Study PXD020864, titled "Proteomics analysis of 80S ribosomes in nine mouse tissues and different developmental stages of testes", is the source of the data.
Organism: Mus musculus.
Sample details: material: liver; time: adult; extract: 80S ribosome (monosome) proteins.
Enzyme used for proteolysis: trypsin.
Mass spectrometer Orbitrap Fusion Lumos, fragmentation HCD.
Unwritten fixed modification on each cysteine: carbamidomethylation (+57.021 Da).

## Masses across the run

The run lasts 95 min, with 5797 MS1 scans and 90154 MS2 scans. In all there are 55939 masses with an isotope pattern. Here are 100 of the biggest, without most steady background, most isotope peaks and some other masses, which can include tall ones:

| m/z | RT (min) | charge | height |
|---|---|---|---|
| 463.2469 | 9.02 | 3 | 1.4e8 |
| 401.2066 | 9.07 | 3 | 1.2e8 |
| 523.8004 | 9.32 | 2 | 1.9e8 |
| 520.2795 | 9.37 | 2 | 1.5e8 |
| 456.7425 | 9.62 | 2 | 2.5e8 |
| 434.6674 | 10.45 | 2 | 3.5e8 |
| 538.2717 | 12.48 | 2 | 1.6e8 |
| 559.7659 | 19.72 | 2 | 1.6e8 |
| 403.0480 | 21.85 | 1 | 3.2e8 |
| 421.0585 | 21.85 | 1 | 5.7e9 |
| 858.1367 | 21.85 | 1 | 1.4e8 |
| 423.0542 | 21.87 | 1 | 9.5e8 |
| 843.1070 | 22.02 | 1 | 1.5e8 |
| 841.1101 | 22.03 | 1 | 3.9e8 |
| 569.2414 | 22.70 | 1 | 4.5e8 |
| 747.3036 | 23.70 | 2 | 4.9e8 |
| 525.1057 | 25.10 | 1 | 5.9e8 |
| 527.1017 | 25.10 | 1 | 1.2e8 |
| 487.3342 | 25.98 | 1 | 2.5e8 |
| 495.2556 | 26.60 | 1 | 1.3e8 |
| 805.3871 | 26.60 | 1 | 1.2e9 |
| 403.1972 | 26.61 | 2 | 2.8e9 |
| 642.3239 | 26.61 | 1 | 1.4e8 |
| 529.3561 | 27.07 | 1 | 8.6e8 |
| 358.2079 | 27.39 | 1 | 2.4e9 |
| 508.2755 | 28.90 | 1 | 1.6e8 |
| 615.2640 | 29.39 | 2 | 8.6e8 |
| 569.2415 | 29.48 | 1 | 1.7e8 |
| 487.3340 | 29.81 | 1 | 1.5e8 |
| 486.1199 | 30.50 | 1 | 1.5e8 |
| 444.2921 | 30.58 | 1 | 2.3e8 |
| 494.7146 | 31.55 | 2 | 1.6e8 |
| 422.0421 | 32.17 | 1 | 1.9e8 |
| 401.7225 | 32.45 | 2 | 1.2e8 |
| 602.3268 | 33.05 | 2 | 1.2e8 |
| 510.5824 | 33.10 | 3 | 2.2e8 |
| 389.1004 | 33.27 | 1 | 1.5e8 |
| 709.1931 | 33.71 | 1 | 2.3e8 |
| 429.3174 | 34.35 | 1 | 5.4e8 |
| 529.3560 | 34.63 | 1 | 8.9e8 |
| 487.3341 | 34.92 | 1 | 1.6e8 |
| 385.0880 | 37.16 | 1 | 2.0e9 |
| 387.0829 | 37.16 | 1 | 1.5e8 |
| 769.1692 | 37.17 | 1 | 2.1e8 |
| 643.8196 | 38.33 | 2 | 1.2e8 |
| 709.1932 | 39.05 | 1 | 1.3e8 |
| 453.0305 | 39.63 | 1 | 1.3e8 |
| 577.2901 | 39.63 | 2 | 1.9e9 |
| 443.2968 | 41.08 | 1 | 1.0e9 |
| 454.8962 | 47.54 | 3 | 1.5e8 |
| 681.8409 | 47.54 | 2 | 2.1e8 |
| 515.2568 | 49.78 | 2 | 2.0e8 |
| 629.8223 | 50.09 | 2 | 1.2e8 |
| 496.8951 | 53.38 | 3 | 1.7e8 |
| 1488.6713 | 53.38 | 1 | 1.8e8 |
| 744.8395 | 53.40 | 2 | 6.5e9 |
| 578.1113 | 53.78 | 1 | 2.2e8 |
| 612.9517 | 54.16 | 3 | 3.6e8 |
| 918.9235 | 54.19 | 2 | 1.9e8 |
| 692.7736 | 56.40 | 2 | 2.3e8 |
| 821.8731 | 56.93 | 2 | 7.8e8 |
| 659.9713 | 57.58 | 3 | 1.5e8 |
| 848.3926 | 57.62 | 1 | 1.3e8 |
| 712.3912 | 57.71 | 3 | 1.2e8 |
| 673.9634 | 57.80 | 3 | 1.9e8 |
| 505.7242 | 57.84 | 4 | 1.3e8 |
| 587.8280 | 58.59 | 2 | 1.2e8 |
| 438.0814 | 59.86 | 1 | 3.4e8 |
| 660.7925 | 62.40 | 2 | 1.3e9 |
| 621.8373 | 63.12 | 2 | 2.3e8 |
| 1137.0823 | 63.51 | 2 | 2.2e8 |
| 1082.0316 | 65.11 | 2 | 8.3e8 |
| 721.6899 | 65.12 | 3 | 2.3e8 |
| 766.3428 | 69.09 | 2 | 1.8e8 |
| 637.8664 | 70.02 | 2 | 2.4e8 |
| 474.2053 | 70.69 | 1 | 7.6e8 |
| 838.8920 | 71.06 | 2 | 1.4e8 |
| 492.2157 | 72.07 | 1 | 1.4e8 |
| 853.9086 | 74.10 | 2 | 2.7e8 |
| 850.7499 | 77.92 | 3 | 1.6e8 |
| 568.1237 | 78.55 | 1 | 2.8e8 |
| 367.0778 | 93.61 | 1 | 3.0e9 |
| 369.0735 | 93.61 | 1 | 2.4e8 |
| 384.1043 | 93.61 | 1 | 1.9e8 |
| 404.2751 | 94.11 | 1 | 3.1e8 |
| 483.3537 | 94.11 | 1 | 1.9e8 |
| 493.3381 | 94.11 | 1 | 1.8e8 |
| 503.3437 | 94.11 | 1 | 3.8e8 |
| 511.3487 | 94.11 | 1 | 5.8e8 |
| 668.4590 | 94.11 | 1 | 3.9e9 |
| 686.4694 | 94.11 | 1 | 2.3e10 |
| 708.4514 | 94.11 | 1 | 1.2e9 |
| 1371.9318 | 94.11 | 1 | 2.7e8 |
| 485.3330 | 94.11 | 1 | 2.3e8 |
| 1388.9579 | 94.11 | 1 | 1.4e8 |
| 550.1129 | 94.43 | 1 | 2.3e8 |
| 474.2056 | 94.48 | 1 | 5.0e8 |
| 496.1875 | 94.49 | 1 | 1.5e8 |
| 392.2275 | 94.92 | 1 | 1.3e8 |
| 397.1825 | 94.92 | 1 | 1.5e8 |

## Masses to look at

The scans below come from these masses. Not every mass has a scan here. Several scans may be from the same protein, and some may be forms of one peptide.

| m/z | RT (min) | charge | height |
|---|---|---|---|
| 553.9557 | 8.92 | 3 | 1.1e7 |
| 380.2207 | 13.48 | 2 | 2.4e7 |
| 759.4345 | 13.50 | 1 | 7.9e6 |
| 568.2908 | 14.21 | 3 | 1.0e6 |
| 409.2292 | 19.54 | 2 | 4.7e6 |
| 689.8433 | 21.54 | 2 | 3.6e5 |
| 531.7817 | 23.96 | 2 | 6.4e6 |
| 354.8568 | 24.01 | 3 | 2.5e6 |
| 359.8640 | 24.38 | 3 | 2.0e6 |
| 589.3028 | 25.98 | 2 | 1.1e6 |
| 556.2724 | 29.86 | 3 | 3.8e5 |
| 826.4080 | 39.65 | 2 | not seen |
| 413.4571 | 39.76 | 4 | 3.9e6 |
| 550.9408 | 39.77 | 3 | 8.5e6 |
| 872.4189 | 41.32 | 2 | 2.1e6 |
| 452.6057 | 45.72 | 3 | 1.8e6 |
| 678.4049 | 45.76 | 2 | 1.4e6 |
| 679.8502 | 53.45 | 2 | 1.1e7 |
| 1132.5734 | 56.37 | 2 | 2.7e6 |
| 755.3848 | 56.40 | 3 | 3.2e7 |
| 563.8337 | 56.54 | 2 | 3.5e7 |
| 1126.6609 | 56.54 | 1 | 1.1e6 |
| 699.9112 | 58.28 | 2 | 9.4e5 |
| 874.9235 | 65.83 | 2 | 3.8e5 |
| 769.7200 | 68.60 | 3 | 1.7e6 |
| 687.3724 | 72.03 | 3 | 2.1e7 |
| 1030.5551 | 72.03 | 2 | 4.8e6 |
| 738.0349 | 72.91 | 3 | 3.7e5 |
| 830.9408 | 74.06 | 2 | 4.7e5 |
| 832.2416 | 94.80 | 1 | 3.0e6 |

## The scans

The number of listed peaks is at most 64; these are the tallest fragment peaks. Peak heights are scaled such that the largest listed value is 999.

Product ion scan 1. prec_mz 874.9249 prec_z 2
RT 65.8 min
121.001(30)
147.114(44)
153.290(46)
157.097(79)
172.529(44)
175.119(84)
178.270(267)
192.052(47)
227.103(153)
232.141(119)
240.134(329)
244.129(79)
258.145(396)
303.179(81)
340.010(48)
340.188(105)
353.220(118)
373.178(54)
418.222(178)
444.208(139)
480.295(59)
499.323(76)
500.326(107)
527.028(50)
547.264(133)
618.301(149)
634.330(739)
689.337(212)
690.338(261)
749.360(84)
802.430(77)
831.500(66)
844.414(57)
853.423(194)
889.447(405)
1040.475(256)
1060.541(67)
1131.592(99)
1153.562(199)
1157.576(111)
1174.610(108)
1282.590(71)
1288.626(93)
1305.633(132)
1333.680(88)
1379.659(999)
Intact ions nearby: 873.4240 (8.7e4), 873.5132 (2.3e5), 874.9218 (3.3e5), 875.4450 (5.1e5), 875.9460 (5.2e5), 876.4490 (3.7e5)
Peptide: SGVEAMNK(+43.01)SLAAEWGR 90%
From: 2,4-dienoyl-CoA reductase [(3E)-enoyl-CoA-producing], mitochondrial (Decr1, Q9CQ62)
Ion assignments:
y1: 175.119
y2: 232.141
b3: 244.129
b4: 373.178
y3: 418.222
b5: 444.208
y4: 547.264
y5: 618.301
y6: 689.337
y7: 802.430
y8: 889.447
y9: 1060.541
y10-NH3: 1157.576
y10: 1174.610
y11-NH3: 1288.626
y11: 1305.633

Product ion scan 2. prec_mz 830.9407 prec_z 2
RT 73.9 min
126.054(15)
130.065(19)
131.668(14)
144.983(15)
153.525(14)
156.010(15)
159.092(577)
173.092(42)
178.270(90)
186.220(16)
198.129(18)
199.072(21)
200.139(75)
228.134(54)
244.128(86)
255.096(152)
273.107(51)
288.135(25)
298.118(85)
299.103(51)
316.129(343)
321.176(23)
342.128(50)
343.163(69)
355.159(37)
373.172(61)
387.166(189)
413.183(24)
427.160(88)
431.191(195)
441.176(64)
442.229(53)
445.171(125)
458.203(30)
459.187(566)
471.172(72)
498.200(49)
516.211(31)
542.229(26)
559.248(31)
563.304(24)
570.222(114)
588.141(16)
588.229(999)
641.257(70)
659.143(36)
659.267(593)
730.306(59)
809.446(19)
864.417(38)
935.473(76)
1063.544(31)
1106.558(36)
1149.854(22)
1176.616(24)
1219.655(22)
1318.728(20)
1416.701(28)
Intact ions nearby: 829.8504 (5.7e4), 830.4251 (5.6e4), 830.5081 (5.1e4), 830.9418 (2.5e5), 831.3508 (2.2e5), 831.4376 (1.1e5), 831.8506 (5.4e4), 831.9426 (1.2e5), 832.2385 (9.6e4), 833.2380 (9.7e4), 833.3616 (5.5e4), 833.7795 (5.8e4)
Peptide: NIDVLK(+43.01)ATAEEISSK 40%
From: 2,4-dienoyl-CoA reductase [(3E)-enoyl-CoA-producing], mitochondrial (Decr1, Q9CQ62), if the peptide is right
Ion assignments:
a2: 200.139
b2: 228.134
y3: 321.176
b3: 343.163
b4: 442.229
y5: 563.304
y8: 864.417
y9: 935.473
y10: 1106.558
y11: 1219.655
y12: 1318.728
y13-NH3: 1416.701

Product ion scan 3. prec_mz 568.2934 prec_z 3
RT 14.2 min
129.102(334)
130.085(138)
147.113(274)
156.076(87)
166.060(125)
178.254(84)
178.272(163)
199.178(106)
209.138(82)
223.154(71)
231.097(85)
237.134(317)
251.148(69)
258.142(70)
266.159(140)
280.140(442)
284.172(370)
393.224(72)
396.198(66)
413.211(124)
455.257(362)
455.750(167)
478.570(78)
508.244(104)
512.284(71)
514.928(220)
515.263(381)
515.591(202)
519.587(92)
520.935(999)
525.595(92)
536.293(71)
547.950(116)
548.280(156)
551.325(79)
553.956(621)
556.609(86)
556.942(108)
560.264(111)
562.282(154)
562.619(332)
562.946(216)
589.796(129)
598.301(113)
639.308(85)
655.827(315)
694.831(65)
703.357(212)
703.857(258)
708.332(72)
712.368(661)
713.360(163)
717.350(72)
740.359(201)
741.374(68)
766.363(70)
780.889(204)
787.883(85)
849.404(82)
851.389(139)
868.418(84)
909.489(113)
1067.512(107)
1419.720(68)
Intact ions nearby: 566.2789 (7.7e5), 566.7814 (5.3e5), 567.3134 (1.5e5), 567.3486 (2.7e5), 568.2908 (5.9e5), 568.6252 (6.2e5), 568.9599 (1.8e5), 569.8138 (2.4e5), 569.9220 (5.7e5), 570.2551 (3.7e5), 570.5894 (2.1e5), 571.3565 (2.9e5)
Peptide: (+43.01)-VHLDKAQQNNVEHK 80%
From: Small ribosomal subunit protein eS7 (Rps7, P62082), if the peptide is right
Ion assignments:
y1-H2O: 129.102
y1-NH3: 130.085
y1: 147.113
internal-HL-CO: 223.154
internal-HL: 251.148
y2-H2O: 266.159
b2: 280.140
y2: 284.172
b3: 393.224
y3: 413.211
b4: 508.244
y4: 512.284
y13+++: 520.935
prec-H2O+++: 562.282
prec-NH3+++: 562.619
y10-NH3++: 589.796
y10++: 598.301
y11++: 655.827
y12-H2O++: 703.357
y12-NH3++: 703.857
y12++: 712.368
y6: 740.359
y13++: 780.889
y7-NH3: 851.389
y7: 868.418
y9: 1067.512
b12: 1419.720

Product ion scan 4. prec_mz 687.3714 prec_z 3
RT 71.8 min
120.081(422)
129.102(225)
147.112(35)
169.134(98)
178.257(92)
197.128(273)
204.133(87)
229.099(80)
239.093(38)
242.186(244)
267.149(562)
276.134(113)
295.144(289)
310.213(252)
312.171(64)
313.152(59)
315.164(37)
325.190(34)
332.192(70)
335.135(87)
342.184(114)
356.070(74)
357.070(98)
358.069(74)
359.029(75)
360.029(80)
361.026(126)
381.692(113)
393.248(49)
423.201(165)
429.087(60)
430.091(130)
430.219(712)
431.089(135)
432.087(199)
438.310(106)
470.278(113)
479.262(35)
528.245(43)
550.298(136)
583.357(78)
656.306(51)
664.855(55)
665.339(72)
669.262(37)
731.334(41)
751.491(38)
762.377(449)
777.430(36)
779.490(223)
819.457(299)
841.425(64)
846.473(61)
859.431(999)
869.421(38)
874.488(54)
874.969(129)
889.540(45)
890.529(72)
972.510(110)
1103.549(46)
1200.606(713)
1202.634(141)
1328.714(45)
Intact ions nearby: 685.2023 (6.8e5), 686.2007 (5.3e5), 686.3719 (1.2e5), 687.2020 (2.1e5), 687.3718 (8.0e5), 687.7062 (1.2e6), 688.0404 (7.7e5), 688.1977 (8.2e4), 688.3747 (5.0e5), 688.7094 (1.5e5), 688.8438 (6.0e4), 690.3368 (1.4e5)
Peptide: FFQPVLKPMLPPDAFQGK 99%
From: 2,4-dienoyl-CoA reductase [(3E)-enoyl-CoA-producing], mitochondrial (Decr1, Q9CQ62)
Ion assignments:
immonium F: 120.081
y1-H2O: 129.102
y1: 147.112
internal-PV-CO: 169.134
internal-PV: 197.128
y2: 204.133
internal-PM: 229.099
internal-LK: 242.186
a2: 267.149
internal-FQ: 276.134
b2: 295.144
internal-PVL: 310.213
y3-NH3: 315.164
y3: 332.192
internal-PML: 342.184
y7++: 381.692
b3: 423.201
y8++: 430.219
internal-PVLK: 438.310
b8-H2O++: 470.278
y4: 479.262
internal-PPDAF: 528.245
y5: 550.298
internal-PPDAFQ: 656.306
y12++: 664.855
y7: 762.377
y15++: 819.457
y8-H2O: 841.425
y8: 859.431
y16-H2O++: 874.488
y16-NH3++: 874.969
y9: 972.510
y10: 1103.549
y11: 1200.606
y12: 1328.714

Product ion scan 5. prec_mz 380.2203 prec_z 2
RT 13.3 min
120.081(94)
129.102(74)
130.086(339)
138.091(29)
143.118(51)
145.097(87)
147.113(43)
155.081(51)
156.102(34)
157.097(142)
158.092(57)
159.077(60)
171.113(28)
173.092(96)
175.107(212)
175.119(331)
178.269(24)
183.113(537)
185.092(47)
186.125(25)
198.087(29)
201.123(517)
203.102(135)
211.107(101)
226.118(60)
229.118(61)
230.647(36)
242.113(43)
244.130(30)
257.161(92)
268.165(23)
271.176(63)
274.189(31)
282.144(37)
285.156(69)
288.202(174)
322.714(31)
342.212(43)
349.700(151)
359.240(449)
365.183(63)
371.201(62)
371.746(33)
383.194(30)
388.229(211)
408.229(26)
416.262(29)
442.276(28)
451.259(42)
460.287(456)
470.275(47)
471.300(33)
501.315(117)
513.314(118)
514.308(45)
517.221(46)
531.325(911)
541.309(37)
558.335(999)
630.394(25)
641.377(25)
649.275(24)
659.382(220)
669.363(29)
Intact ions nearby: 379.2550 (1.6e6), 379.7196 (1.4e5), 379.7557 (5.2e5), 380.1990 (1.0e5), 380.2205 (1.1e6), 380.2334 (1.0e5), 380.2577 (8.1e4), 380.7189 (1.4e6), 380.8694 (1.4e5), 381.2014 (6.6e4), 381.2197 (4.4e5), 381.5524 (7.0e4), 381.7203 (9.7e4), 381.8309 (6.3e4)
Peptide: EVATAIR 99%
From: Small ribosomal subunit protein uS5 (Rps2, P25444)
Ion assignments:
internal-VA-CO: 143.118
internal-AT-CO: 145.097
internal-AT-H2O: 155.081
y1-NH3: 158.092
internal-VA: 171.113
internal-AT: 173.092
y1: 175.119
a2: 201.123
b2-H2O: 211.107
internal-ATA-H2O: 226.118
b2: 229.118
y4++: 230.647
internal-ATA: 244.130
y5-H2O++: 257.161
y2-NH3: 271.176
b3-H2O: 282.144
y2: 288.202
y3-NH3: 342.212
y3: 359.240
b4-H2O: 383.194
y4-H2O: 442.276
y4: 460.287
y5-H2O: 513.314
y5: 531.325
y6: 630.394

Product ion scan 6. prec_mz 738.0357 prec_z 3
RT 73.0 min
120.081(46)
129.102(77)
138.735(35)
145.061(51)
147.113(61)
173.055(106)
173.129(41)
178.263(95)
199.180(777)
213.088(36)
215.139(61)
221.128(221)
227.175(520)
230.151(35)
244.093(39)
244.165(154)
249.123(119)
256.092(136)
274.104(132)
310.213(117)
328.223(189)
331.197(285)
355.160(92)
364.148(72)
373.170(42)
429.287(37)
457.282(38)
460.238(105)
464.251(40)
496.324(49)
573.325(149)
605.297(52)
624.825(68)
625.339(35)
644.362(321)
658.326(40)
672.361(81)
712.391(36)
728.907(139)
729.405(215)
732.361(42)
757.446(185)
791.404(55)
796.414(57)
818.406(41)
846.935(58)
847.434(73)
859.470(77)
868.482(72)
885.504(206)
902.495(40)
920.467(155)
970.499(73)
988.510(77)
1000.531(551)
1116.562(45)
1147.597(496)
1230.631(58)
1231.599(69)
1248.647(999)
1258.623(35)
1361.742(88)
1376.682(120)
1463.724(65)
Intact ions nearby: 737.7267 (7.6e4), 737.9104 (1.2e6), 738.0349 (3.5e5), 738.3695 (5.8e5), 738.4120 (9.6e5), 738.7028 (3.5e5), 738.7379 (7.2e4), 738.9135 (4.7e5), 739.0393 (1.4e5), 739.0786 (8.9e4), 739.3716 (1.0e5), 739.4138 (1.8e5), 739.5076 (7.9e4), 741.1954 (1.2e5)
Peptide: (+43.01)-ETVFTKSPYQEFTDHLVK 85%
From: Small ribosomal subunit protein uS5 (Rps2, P25444)
Ion assignments:
immonium F: 120.081
y1-H2O: 129.102
a1: 145.061
y1: 147.113
b1: 173.055
b2-H2O: 256.092
b2: 274.104
b3-H2O: 355.160
b3: 373.170
y4: 496.324
y6: 712.391
y12++: 732.361
y13++: 796.414
b7-H2O: 818.406
y14++: 846.935
y14++ isotope: 847.434
y7: 859.470
y15++: 920.467
y8-H2O: 970.499
y8: 988.510
y9: 1116.562
y11: 1376.682
y12: 1463.724

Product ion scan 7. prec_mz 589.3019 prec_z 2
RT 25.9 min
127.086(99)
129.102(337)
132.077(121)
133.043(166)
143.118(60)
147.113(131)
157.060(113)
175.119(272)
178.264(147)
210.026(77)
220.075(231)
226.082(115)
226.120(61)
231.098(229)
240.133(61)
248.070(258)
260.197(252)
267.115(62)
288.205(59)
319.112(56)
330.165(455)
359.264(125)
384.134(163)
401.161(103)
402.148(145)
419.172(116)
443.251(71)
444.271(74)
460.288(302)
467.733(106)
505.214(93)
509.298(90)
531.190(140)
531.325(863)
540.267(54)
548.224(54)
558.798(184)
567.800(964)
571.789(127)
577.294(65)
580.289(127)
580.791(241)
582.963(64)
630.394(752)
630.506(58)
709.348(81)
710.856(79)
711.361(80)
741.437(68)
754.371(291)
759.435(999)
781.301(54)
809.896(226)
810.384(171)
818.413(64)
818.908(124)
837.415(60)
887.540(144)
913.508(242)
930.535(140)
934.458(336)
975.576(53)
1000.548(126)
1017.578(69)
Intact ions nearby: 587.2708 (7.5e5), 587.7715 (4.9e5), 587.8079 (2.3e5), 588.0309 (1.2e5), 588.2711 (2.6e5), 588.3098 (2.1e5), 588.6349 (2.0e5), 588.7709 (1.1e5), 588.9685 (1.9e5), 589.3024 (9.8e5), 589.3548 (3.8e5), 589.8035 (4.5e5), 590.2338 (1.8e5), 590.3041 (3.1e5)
Compared with scan 5, the neutral mass is about 418.16 Da heavier. Shared peaks include scan 5's y1, y2, y4, y5 and y6.
Peptide: CSK(+43.01)EVATAIR 85% / (+43.01)-CSKEVATAIR 5%
Too few site-determining ions to place the modification firmly.
From: Small ribosomal subunit protein uS5 (Rps2, P25444)
Ion assignments for the leading candidate:
a1: 133.043
y1: 175.119
a2: 220.075
b2: 248.070
y2: 288.205
b3-H2O: 401.161
b3-NH3: 402.148
b3: 419.172
y4: 460.288
b4-NH3: 531.190
y5: 531.325
prec-NH3++: 580.791
y6: 630.394
y7-H2O: 741.437
y7: 759.435
y8-NH3: 913.508
y8: 930.535
y9-NH3: 1000.548
y9: 1017.578

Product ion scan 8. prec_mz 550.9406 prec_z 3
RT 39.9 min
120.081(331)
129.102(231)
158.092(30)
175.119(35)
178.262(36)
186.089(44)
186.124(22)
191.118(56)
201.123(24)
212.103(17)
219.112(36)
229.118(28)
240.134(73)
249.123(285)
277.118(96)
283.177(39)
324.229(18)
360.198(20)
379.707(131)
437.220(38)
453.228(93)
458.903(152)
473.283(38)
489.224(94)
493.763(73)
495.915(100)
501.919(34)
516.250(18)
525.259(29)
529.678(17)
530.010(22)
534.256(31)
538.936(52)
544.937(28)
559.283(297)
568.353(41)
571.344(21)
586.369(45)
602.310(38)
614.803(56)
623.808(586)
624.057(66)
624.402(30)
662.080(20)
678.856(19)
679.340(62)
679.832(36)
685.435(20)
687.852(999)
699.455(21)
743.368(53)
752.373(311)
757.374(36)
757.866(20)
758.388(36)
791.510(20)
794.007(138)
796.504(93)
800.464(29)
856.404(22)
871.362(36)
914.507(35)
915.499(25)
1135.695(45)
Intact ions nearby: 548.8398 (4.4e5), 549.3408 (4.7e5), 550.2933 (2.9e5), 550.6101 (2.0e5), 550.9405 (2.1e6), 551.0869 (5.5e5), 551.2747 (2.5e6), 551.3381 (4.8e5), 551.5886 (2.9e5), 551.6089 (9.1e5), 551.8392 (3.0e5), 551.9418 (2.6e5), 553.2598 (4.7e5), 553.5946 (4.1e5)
Peptide: FEKEMIDRIPCGR 99%
From: 2,4-dienoyl-CoA reductase [(3E)-enoyl-CoA-producing], mitochondrial (Decr1, Q9CQ62)
Ion assignments:
immonium F: 120.081
y1-NH3: 158.092
y1: 175.119
internal-ID-CO: 201.123
internal-ID: 229.118
a2: 249.123
b2: 277.118
y6++: 379.707
y7++: 437.220
y11+++: 458.903
y4: 489.224
y8++: 493.763
y12+++: 501.919
b4-H2O: 516.250
b8++: 525.259
b4: 534.256
prec-H2O+++: 544.937
y9++: 559.283
y5: 602.310
y10-H2O++: 614.803
y10++: 623.808
y11-NH3++: 679.340
y11++: 687.852
y12-H2O++: 743.368
y12++: 752.373
y7-NH3: 856.404
Likely co-fragmented peptide: FANPGKPILKPNKPLILANR (4+, m/z 551.09): b2 219.112, y3 360.198, y4 473.283, y5 586.369, y6 699.455, y7 796.504, y10 1135.695

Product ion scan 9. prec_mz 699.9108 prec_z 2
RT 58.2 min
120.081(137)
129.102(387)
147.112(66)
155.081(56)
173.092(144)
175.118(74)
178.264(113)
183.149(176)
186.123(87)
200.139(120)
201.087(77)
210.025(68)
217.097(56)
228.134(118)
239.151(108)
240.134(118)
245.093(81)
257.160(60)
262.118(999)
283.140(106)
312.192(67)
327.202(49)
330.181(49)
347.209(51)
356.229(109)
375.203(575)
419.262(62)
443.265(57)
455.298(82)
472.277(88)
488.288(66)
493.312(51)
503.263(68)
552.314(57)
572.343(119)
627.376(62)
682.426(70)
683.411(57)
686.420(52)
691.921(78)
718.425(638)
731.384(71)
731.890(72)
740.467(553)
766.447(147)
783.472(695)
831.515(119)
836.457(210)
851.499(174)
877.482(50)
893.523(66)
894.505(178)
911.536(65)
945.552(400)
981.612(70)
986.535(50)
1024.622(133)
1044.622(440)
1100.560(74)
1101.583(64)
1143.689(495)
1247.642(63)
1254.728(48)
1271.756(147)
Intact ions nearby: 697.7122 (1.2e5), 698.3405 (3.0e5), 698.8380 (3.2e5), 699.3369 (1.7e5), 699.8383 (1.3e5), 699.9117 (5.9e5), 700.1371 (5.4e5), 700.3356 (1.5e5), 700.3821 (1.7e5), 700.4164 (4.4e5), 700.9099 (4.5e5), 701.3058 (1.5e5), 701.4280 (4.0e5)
Peptide: FNIIQPGPIK(+43.01)TK 90%
From: 2,4-dienoyl-CoA reductase [(3E)-enoyl-CoA-producing], mitochondrial (Decr1, Q9CQ62)
Ion assignments:
immonium F: 120.081
y1-H2O: 129.102
y1: 147.112
b2-NH3: 245.093
b2: 262.118
internal-QPG: 283.140
a3: 347.209
b3: 375.203
y3: 419.262
b4: 488.288
y6: 686.420
y7-NH3: 766.447
y7: 783.472
y8-H2O: 893.523
y8-NH3: 894.505
y8: 911.536
y9: 1024.622

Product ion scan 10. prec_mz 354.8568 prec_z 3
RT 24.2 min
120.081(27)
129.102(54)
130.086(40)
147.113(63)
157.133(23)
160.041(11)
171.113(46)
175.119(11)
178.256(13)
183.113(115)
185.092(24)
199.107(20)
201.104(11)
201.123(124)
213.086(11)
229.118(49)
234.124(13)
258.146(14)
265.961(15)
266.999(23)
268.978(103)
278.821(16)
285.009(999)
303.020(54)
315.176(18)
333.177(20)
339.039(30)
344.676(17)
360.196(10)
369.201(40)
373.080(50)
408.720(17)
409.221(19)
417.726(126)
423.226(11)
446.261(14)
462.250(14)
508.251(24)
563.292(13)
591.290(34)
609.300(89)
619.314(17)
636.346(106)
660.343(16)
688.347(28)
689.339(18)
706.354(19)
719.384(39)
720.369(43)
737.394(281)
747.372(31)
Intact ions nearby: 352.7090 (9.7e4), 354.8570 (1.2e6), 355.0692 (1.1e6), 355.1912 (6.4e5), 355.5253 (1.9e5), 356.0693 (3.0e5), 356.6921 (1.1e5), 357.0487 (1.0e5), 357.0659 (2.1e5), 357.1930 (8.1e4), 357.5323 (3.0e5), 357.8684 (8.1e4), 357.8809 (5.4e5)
Peptide: LDPTGRFEK 99%
From: 2,4-dienoyl-CoA reductase [(3E)-enoyl-CoA-producing], mitochondrial (Decr1, Q9CQ62)
Ion assignments:
immonium F: 120.081
y1-H2O: 129.102
y1-NH3: 130.086
y1: 147.113
a2: 201.123
b2: 229.118
y2-H2O: 258.146
y7+++: 278.821
internal-TGR: 315.176
y6-H2O++: 360.196
y6++: 369.201
y7-H2O++: 408.720
y7++: 417.726
y3: 423.226
y5-NH3: 619.314
y5: 636.346
y6-H2O: 719.384
y6-NH3: 720.369
y6: 737.394

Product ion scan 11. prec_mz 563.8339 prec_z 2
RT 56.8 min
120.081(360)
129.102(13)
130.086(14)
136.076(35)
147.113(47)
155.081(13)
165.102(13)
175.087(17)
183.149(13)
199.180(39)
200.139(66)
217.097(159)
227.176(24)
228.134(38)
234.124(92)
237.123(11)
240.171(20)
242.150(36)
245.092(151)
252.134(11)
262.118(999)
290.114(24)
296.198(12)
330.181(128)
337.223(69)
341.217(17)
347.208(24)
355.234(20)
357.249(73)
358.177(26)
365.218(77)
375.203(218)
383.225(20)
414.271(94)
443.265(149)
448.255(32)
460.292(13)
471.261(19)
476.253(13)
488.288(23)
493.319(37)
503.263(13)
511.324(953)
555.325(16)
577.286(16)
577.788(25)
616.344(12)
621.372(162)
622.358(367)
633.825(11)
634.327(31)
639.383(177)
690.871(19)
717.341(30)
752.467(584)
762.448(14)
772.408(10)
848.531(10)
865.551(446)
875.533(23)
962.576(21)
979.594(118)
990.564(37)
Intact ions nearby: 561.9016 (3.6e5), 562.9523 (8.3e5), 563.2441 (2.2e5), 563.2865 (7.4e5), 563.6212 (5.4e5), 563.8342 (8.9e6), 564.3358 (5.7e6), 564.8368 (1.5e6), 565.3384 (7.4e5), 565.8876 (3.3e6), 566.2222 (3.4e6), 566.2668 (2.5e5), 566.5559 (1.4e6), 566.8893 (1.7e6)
Against scan 9, the neutral mass is about 272.15 Da lighter. Recurring here: scan 9's b2, b3, b4 and y1. Moved by the same mass: that scan's y6 to 414.271 (y4 here), y7 to 511.324 (y5 here), y8 to 639.383 (y6 here), y9 to 752.467 (y7 here).
Peptide: FNIIQPGPIK 99%
From: 2,4-dienoyl-CoA reductase [(3E)-enoyl-CoA-producing], mitochondrial (Decr1, Q9CQ62)
Ion assignments:
immonium F: 120.081
y1-H2O: 129.102
y1-NH3: 130.086
y1: 147.113
internal-PG: 155.081
internal-II-CO: 199.180
internal-NI-CO: 200.139
internal-II: 227.176
internal-NI: 228.134
a2: 234.124
internal-IQ: 242.150
b2-NH3: 245.092
internal-PGP: 252.134
b2: 262.118
internal-NII: 341.217
a3: 347.208
internal-IIQ: 355.234
y3: 357.249
b3-NH3: 358.177
internal-PGPI: 365.218
b3: 375.203
y4: 414.271
a4: 460.292
b4-NH3: 471.261
b4: 488.288
y5: 511.324
prec-NH3++: 555.325
b5: 616.344
y6-NH3: 622.358
y6: 639.383
y7: 752.467
y8-NH3: 848.531
y8: 865.551
y9: 979.594

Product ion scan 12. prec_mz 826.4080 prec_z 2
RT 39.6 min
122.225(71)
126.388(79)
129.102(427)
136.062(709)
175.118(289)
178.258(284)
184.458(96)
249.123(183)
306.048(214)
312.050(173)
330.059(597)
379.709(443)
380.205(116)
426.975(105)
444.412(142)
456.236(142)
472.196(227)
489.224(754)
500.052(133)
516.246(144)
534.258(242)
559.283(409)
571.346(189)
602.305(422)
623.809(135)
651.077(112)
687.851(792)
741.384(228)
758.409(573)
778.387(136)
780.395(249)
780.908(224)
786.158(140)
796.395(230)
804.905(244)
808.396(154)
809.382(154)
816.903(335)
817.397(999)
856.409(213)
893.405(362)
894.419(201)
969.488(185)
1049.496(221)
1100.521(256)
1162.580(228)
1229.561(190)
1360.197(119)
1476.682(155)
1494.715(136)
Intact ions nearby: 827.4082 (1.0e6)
Peptide: FEKEMIDRIPCGR picked at isotope +1 99%
From: 2,4-dienoyl-CoA reductase [(3E)-enoyl-CoA-producing], mitochondrial (Decr1, Q9CQ62)
Ion assignments:
y1: 175.118
a2: 249.123
y6++: 379.709
y4-NH3: 472.196
y4: 489.224
b4-H2O: 516.246
b4: 534.258
y9++: 559.283
y5: 602.305
y10++: 623.809
y11++: 687.851
y6-NH3: 741.384
y6: 758.409
b6: 778.387
prec-H2O++: 816.903
prec-NH3++: 817.397
y7-NH3: 856.409
b7: 893.405
y8-NH3: 969.488
b8: 1049.496
y9-NH3: 1100.521
b9: 1162.580
y10-NH3: 1229.561
b12: 1476.682

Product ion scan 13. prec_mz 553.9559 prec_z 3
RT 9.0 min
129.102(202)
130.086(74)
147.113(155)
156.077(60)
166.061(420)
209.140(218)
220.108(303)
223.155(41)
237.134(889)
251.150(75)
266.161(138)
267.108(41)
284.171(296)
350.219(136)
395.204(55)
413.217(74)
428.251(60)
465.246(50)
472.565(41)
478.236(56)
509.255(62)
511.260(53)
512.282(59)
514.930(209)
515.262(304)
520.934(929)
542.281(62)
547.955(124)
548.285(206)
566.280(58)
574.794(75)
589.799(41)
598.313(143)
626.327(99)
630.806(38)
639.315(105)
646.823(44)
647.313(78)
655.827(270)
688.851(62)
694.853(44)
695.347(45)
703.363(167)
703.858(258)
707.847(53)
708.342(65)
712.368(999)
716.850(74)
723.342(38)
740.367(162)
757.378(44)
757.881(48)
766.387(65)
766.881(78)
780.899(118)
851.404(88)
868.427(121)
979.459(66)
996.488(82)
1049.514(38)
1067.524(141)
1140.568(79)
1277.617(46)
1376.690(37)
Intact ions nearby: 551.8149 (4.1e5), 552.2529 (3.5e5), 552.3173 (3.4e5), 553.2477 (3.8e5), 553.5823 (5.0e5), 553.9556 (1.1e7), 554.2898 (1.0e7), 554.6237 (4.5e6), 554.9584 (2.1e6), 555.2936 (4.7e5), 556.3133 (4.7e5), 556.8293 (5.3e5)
Peptide: VHLDKAQQNNVEHK 99%
From: Small ribosomal subunit protein eS7 (Rps7, P62082)
Ion assignments:
y1-H2O: 129.102
y1-NH3: 130.086
y1: 147.113
a2: 209.140
internal-HL-CO: 223.155
b2: 237.134
internal-HL: 251.150
y2-H2O: 266.161
internal-EH: 267.108
y2: 284.171
b3: 350.219
y3-H2O: 395.204
y3: 413.217
internal-LDKA: 428.251
b4: 465.246
b9-NH3++: 509.255
y4: 512.282
y13+++: 520.934
prec-H2O+++: 547.955
prec-NH3+++: 548.285
b10-NH3++: 566.280
b10++: 574.794
y10-NH3++: 589.799
y10++: 598.313
y5: 626.327
y11-H2O++: 646.823
y11-NH3++: 647.313
y11++: 655.827
b12++: 688.851
y12-H2O++: 703.363
y12-NH3++: 703.858
y12++: 712.368
y6-NH3: 723.342
y6: 740.367
b13++: 757.378
b13++ isotope: 757.881
y13++: 780.899
y7-NH3: 851.404
y7: 868.427
y8-NH3: 979.459
y8: 996.488
y9-H2O: 1049.514
y9: 1067.524
b12: 1376.690

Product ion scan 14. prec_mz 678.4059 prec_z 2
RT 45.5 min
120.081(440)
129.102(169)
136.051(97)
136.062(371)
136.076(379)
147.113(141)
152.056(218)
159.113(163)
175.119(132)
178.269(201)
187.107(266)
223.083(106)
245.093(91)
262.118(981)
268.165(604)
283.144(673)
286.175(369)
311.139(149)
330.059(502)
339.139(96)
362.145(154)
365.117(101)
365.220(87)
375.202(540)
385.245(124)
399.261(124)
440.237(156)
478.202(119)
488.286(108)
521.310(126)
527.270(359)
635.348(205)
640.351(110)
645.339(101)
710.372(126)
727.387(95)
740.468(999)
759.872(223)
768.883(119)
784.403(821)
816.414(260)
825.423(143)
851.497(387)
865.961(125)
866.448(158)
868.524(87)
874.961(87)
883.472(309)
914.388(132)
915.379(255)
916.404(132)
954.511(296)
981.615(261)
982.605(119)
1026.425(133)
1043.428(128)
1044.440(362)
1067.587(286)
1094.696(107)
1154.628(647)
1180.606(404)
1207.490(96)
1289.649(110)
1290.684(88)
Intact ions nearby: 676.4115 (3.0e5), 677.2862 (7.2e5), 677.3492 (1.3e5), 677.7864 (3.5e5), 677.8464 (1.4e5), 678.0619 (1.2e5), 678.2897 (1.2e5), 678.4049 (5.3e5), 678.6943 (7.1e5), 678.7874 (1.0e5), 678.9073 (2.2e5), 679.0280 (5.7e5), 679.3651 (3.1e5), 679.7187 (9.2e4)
Compared with scan 9, this peptide measures about 43.01 Da lighter. Shared peaks include that scan's b2, b3, b4 and y1. Moved by the same mass: that scan's y7 to 740.468, y8 to 868.524, y9 to 981.615.
Peptide: FNIIQPGPIKTK 90%
From: 2,4-dienoyl-CoA reductase [(3E)-enoyl-CoA-producing], mitochondrial (Decr1, Q9CQ62)
Ion assignments:
immonium F: 120.081
y1-H2O: 129.102
y1: 147.113
b2-NH3: 245.093
b2: 262.118
internal-GPI: 268.165
internal-PGPI: 365.220
b3: 375.202
b4: 488.286
y7: 740.468
y8-NH3: 851.497
y8: 868.524
y9: 981.615
y10: 1094.696

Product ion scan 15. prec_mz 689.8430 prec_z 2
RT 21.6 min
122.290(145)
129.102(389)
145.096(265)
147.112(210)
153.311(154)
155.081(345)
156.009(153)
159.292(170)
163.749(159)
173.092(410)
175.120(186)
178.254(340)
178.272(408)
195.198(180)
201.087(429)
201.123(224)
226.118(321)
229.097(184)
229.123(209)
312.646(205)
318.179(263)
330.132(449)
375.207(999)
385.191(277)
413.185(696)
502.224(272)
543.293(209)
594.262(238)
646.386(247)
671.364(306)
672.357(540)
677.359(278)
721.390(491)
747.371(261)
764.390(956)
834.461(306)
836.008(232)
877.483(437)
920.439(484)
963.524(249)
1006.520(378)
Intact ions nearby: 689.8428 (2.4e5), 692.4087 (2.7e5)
Peptide: ATAEEISSK(+43.01)TGNK 90%
From: 2,4-dienoyl-CoA reductase [(3E)-enoyl-CoA-producing], mitochondrial (Decr1, Q9CQ62)
Ion assignments:
y1-H2O: 129.102
a2: 145.096
y1: 147.112
b2-H2O: 155.081
b2: 173.092
b3-H2O: 226.118
y3: 318.179
internal-AEE: 330.132
b5: 502.224
y6: 677.359
y7-NH3: 747.371
y7: 764.390
y8: 877.483
y9: 1006.520

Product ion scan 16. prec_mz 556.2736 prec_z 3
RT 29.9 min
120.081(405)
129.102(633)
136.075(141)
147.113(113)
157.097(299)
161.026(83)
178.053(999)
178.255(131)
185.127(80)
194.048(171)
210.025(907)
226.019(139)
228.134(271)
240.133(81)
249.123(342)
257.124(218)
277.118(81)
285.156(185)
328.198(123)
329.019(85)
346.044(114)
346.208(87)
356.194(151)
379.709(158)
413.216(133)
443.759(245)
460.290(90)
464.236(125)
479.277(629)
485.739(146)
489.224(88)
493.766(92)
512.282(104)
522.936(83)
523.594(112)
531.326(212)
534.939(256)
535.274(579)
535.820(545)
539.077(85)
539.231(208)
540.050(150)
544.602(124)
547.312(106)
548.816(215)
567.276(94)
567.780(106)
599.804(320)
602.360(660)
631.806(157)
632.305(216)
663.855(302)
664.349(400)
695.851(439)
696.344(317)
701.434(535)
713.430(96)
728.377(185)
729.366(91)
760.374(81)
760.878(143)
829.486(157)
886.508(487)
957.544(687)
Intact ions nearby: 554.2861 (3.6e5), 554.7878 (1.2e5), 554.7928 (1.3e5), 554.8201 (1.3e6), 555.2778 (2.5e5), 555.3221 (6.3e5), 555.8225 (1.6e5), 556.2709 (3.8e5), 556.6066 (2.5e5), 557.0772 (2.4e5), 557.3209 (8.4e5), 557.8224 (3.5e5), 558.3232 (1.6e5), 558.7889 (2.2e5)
Compared with scan 8, the neutral mass is about 16.00 Da heavier. Recurring here: that scan's b2, y4, y6++ and y8++. Moved by the same mass, divided by the ion's charge: scan 8's y9++ to 567.276, y10++ to 631.806, y11++ to 695.851, y11+++ to 464.236, y12++ to 760.374.
Peptide: FEKEM(+15.99)IDRIPCGR 90%
From: 2,4-dienoyl-CoA reductase [(3E)-enoyl-CoA-producing], mitochondrial (Decr1, Q9CQ62)
Ion assignments:
immonium F: 120.081
a2: 249.123
b2: 277.118
y6++: 379.709
y11+++: 464.236
y4: 489.224
y8++: 493.766
prec-CH4SO+++: 534.939
y9++: 567.276
y9++ isotope: 567.780
y10-CH4SO++: 599.804
y10++: 631.806
y10++ isotope: 632.305
y11-CH4SO++: 663.855
y11++: 695.851
y12-CH4SO++: 728.377
y12++: 760.374
y12++ isotope: 760.878

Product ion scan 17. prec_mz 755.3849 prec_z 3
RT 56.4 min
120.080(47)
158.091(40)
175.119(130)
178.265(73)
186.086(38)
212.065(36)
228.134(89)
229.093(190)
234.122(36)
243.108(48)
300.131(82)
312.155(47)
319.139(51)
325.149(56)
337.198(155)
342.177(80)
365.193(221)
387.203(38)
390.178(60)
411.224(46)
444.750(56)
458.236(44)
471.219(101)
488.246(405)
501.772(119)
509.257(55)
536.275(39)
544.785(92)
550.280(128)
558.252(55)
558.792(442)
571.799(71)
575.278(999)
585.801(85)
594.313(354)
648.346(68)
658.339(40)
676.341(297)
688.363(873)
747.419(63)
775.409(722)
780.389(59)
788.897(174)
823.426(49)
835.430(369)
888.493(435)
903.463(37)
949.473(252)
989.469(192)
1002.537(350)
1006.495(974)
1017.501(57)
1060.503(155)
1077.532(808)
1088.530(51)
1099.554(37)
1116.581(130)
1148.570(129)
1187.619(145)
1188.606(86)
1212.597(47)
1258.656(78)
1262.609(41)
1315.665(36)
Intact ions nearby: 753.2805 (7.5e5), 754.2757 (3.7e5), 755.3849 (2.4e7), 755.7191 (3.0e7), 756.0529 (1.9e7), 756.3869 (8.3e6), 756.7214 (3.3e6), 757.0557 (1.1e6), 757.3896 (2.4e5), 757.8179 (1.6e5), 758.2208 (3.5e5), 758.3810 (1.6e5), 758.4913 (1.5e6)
Peptide: VAGHPDVVINNAAGNFISPSER 99%
From: 2,4-dienoyl-CoA reductase [(3E)-enoyl-CoA-producing], mitochondrial (Decr1, Q9CQ62)
Ion assignments:
immonium F: 120.080
y1-NH3: 158.091
y1: 175.119
internal-NA: 186.086
b3: 228.134
internal-NN: 229.093
internal-AGN: 243.108
internal-NNA: 300.131
internal-PDV: 312.155
internal-GNF: 319.139
a4: 337.198
internal-INN: 342.177
b4: 365.193
internal-AGNF: 390.178
internal-PDVV: 411.224
b9++: 444.750
y4-NH3: 471.219
y4: 488.246
b10++: 501.772
b11-NH3++: 550.280
y5-NH3: 558.252
b11++: 558.792
y5: 575.278
b12-NH3++: 585.801
b12++: 594.313
a7: 648.346
b14++: 658.339
b7: 676.341
y6: 688.363
a8: 747.419
b8: 775.409
b16-NH3++: 780.389
b16++: 788.897
y7: 835.430
b9: 888.493
y8: 949.473
y9-NH3: 989.469
b10: 1002.537
y9: 1006.495
y10-NH3: 1060.503
y10: 1077.532
b11-NH3: 1099.554
b11: 1116.581
y11: 1148.570
b12: 1187.619
b13: 1258.656
y12: 1262.609
b14: 1315.665

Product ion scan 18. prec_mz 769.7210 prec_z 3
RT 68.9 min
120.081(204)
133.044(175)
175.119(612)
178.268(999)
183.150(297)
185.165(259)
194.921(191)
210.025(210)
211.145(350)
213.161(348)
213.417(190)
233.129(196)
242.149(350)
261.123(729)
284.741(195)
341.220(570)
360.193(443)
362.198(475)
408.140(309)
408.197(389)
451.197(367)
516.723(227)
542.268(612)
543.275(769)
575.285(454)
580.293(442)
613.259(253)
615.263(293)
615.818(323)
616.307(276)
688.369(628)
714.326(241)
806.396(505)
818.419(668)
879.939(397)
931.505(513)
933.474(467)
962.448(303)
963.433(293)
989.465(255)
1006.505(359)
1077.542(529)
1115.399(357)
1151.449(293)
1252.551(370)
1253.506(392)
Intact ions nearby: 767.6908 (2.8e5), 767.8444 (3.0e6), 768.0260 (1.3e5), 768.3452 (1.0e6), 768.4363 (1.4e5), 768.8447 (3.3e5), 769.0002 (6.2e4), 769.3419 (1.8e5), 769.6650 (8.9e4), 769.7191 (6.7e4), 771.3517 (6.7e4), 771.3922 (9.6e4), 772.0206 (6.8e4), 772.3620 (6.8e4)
Peptide: (+43.01)-VAGHPDVVINNAAGNFISPSER 30%
From: 2,4-dienoyl-CoA reductase [(3E)-enoyl-CoA-producing], mitochondrial (Decr1, Q9CQ62), if the peptide is right
Ion assignments:
immonium F: 120.081
y1: 175.119
b4: 408.197
y5: 575.285
b11++: 580.293
b12++: 615.818
y6: 688.369
b8: 818.419
b9: 931.505
y9-NH3: 989.465
y9: 1006.505
y10: 1077.542

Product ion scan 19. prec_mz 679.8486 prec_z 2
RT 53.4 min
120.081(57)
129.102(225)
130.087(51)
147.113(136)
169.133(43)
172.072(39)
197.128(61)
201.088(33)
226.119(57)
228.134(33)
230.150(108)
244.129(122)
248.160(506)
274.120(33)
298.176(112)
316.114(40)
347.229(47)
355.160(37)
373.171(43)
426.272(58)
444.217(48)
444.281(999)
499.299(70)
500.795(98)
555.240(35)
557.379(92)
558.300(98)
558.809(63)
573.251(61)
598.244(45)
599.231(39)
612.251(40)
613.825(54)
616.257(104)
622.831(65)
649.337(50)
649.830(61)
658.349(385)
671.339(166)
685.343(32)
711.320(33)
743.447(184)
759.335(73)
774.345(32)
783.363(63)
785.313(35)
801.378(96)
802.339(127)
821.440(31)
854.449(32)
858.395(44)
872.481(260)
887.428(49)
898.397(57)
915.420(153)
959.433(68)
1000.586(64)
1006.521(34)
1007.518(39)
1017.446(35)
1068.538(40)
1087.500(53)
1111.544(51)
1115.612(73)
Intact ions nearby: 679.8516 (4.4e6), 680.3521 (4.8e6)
Peptide: (+43.01)-AEDKEWIPVTK 90%
From: Small ribosomal subunit protein uS5 (Rps2, P25444)
Ion assignments:
y1-H2O: 129.102
y1-NH3: 130.087
y1: 147.113
internal-PV-CO: 169.133
internal-PV: 197.128
y2-H2O: 230.150
internal-DK: 244.129
y2: 248.160
internal-PVT: 298.176
y3: 347.229
internal-EDK-H2O: 355.160
internal-EDK: 373.171
y4-H2O: 426.272
y4: 444.281
y8++: 500.795
b5-H2O: 598.244
b5-NH3: 599.231
y10-H2O++: 613.825
b5: 616.257
y10++: 622.831
prec-NH3++: 671.339
y6: 743.447
a6: 774.345
b6-NH3: 785.313
b6: 802.339
y7: 872.481
a7: 887.428
b7-NH3: 898.397
b7: 915.420
y8: 1000.586
b9: 1111.544
y9: 1115.612

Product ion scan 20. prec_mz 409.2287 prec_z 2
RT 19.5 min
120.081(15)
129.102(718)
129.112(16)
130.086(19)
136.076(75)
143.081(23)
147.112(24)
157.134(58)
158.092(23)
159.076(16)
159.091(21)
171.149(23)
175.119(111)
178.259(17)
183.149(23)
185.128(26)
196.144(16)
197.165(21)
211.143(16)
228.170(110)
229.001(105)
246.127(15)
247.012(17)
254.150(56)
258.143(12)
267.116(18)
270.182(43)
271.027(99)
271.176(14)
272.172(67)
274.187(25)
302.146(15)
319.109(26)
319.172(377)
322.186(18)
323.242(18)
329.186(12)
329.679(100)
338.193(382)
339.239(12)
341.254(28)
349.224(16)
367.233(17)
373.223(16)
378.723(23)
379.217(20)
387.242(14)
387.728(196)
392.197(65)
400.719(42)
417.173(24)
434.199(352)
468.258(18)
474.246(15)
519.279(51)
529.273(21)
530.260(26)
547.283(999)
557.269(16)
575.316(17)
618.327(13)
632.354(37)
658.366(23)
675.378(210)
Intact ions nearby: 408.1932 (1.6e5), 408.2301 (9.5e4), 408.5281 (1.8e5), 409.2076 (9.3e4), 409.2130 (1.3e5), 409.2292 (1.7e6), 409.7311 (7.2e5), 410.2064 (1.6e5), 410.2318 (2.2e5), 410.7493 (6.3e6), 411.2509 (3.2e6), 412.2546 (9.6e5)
Peptide: (+43.01)-VKLDGSR 85%
From: Small ribosomal subunit protein eS7 (Rps7, P62082)
Ion assignments:
immonium R: 129.112
b1: 143.081
y1-NH3: 158.092
y1: 175.119
b2-NH3: 254.150
b2: 271.176
y3-NH3: 302.146
y3: 319.172
y6-H2O++: 329.186
y6-NH3++: 329.679
y6++: 338.193
b3-NH3: 367.233
prec-NH3++: 400.719
y4-NH3: 417.173
y4: 434.199
y5-H2O: 529.273
y5-NH3: 530.260
y5: 547.283
y6: 675.378

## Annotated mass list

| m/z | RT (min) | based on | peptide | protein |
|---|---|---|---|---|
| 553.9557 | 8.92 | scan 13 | VHLDKAQQNNVEHK | Rps7 |
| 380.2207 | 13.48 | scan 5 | EVATAIR | Rps2 |
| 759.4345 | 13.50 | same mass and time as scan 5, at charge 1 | EVATAIR | Rps2 |
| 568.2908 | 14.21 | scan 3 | (+43.01)-VHLDKAQQNNVEHK (uncertain) | Rps7, if the peptide is right |
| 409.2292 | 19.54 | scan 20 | (+43.01)-VKLDGSR | Rps7 |
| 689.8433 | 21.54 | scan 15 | ATAEEISSK(+43.01)TGNK | Decr1 |
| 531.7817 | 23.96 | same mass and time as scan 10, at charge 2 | LDPTGRFEK | Decr1 |
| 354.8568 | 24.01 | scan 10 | LDPTGRFEK | Decr1 |
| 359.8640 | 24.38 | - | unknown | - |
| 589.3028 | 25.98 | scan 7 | CSK(+43.01)EVATAIR (site uncertain) | Rps2 |
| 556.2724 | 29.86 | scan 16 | FEKEM(+15.99)IDRIPCGR | Decr1 |
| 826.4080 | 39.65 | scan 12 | FEKEMIDRIPCGR picked at isotope +1 | Decr1 |
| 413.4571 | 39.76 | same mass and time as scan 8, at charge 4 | FEKEMIDRIPCGR | Decr1 |
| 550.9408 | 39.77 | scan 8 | FEKEMIDRIPCGR | Decr1 |
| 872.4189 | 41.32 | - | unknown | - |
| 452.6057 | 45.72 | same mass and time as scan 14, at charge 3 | FNIIQPGPIKTK | Decr1 |
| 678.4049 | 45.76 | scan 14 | FNIIQPGPIKTK | Decr1 |
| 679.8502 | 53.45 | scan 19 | (+43.01)-AEDKEWIPVTK | Rps2 |
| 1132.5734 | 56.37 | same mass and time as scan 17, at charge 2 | VAGHPDVVINNAAGNFISPSER | Decr1 |
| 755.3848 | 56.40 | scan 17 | VAGHPDVVINNAAGNFISPSER | Decr1 |
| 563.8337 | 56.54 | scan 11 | FNIIQPGPIK | Decr1 |
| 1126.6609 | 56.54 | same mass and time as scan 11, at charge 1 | FNIIQPGPIK | Decr1 |
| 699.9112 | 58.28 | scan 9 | FNIIQPGPIK(+43.01)TK | Decr1 |
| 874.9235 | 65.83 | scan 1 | SGVEAMNK(+43.01)SLAAEWGR | Decr1 |
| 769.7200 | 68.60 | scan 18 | (+43.01)-VAGHPDVVINNAAGNFISPSER (only a guess) | Decr1, if the peptide is right |
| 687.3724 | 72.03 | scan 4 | FFQPVLKPMLPPDAFQGK | Decr1 |
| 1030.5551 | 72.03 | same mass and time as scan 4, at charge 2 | FFQPVLKPMLPPDAFQGK | Decr1 |
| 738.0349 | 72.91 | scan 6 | (+43.01)-ETVFTKSPYQEFTDHLVK | Rps2 |
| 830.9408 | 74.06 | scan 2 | NIDVLK(+43.01)ATAEEISSK (only a guess) | Decr1, if the peptide is right |
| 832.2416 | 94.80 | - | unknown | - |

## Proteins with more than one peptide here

- Scans 1, 4, 8, 9, 10, 11, 12, 14, 15, 16 and 17: 8 peptides of 2,4-dienoyl-CoA reductase [(3E)-enoyl-CoA-producing], mitochondrial (Decr1, Q9CQ62). These scans cover residues 43-60, 98-110, 134-155, 215-230, 235-246 and 252-270 of its 335 residues. Scans 2 and 18 may belong here too.
- Scans 5, 6, 7 and 19: 4 peptides of Small ribosomal subunit protein uS5 (Rps2, P25444). These scans cover residues 55-65, 143-152 and 258-275 of its 293 residues.
- Scans 13 and 20: 2 peptides of Small ribosomal subunit protein eS7 (Rps7, P62082). These scans cover residues 146-152 and 156-169 of its 194 residues. Scan 3 may belong here too.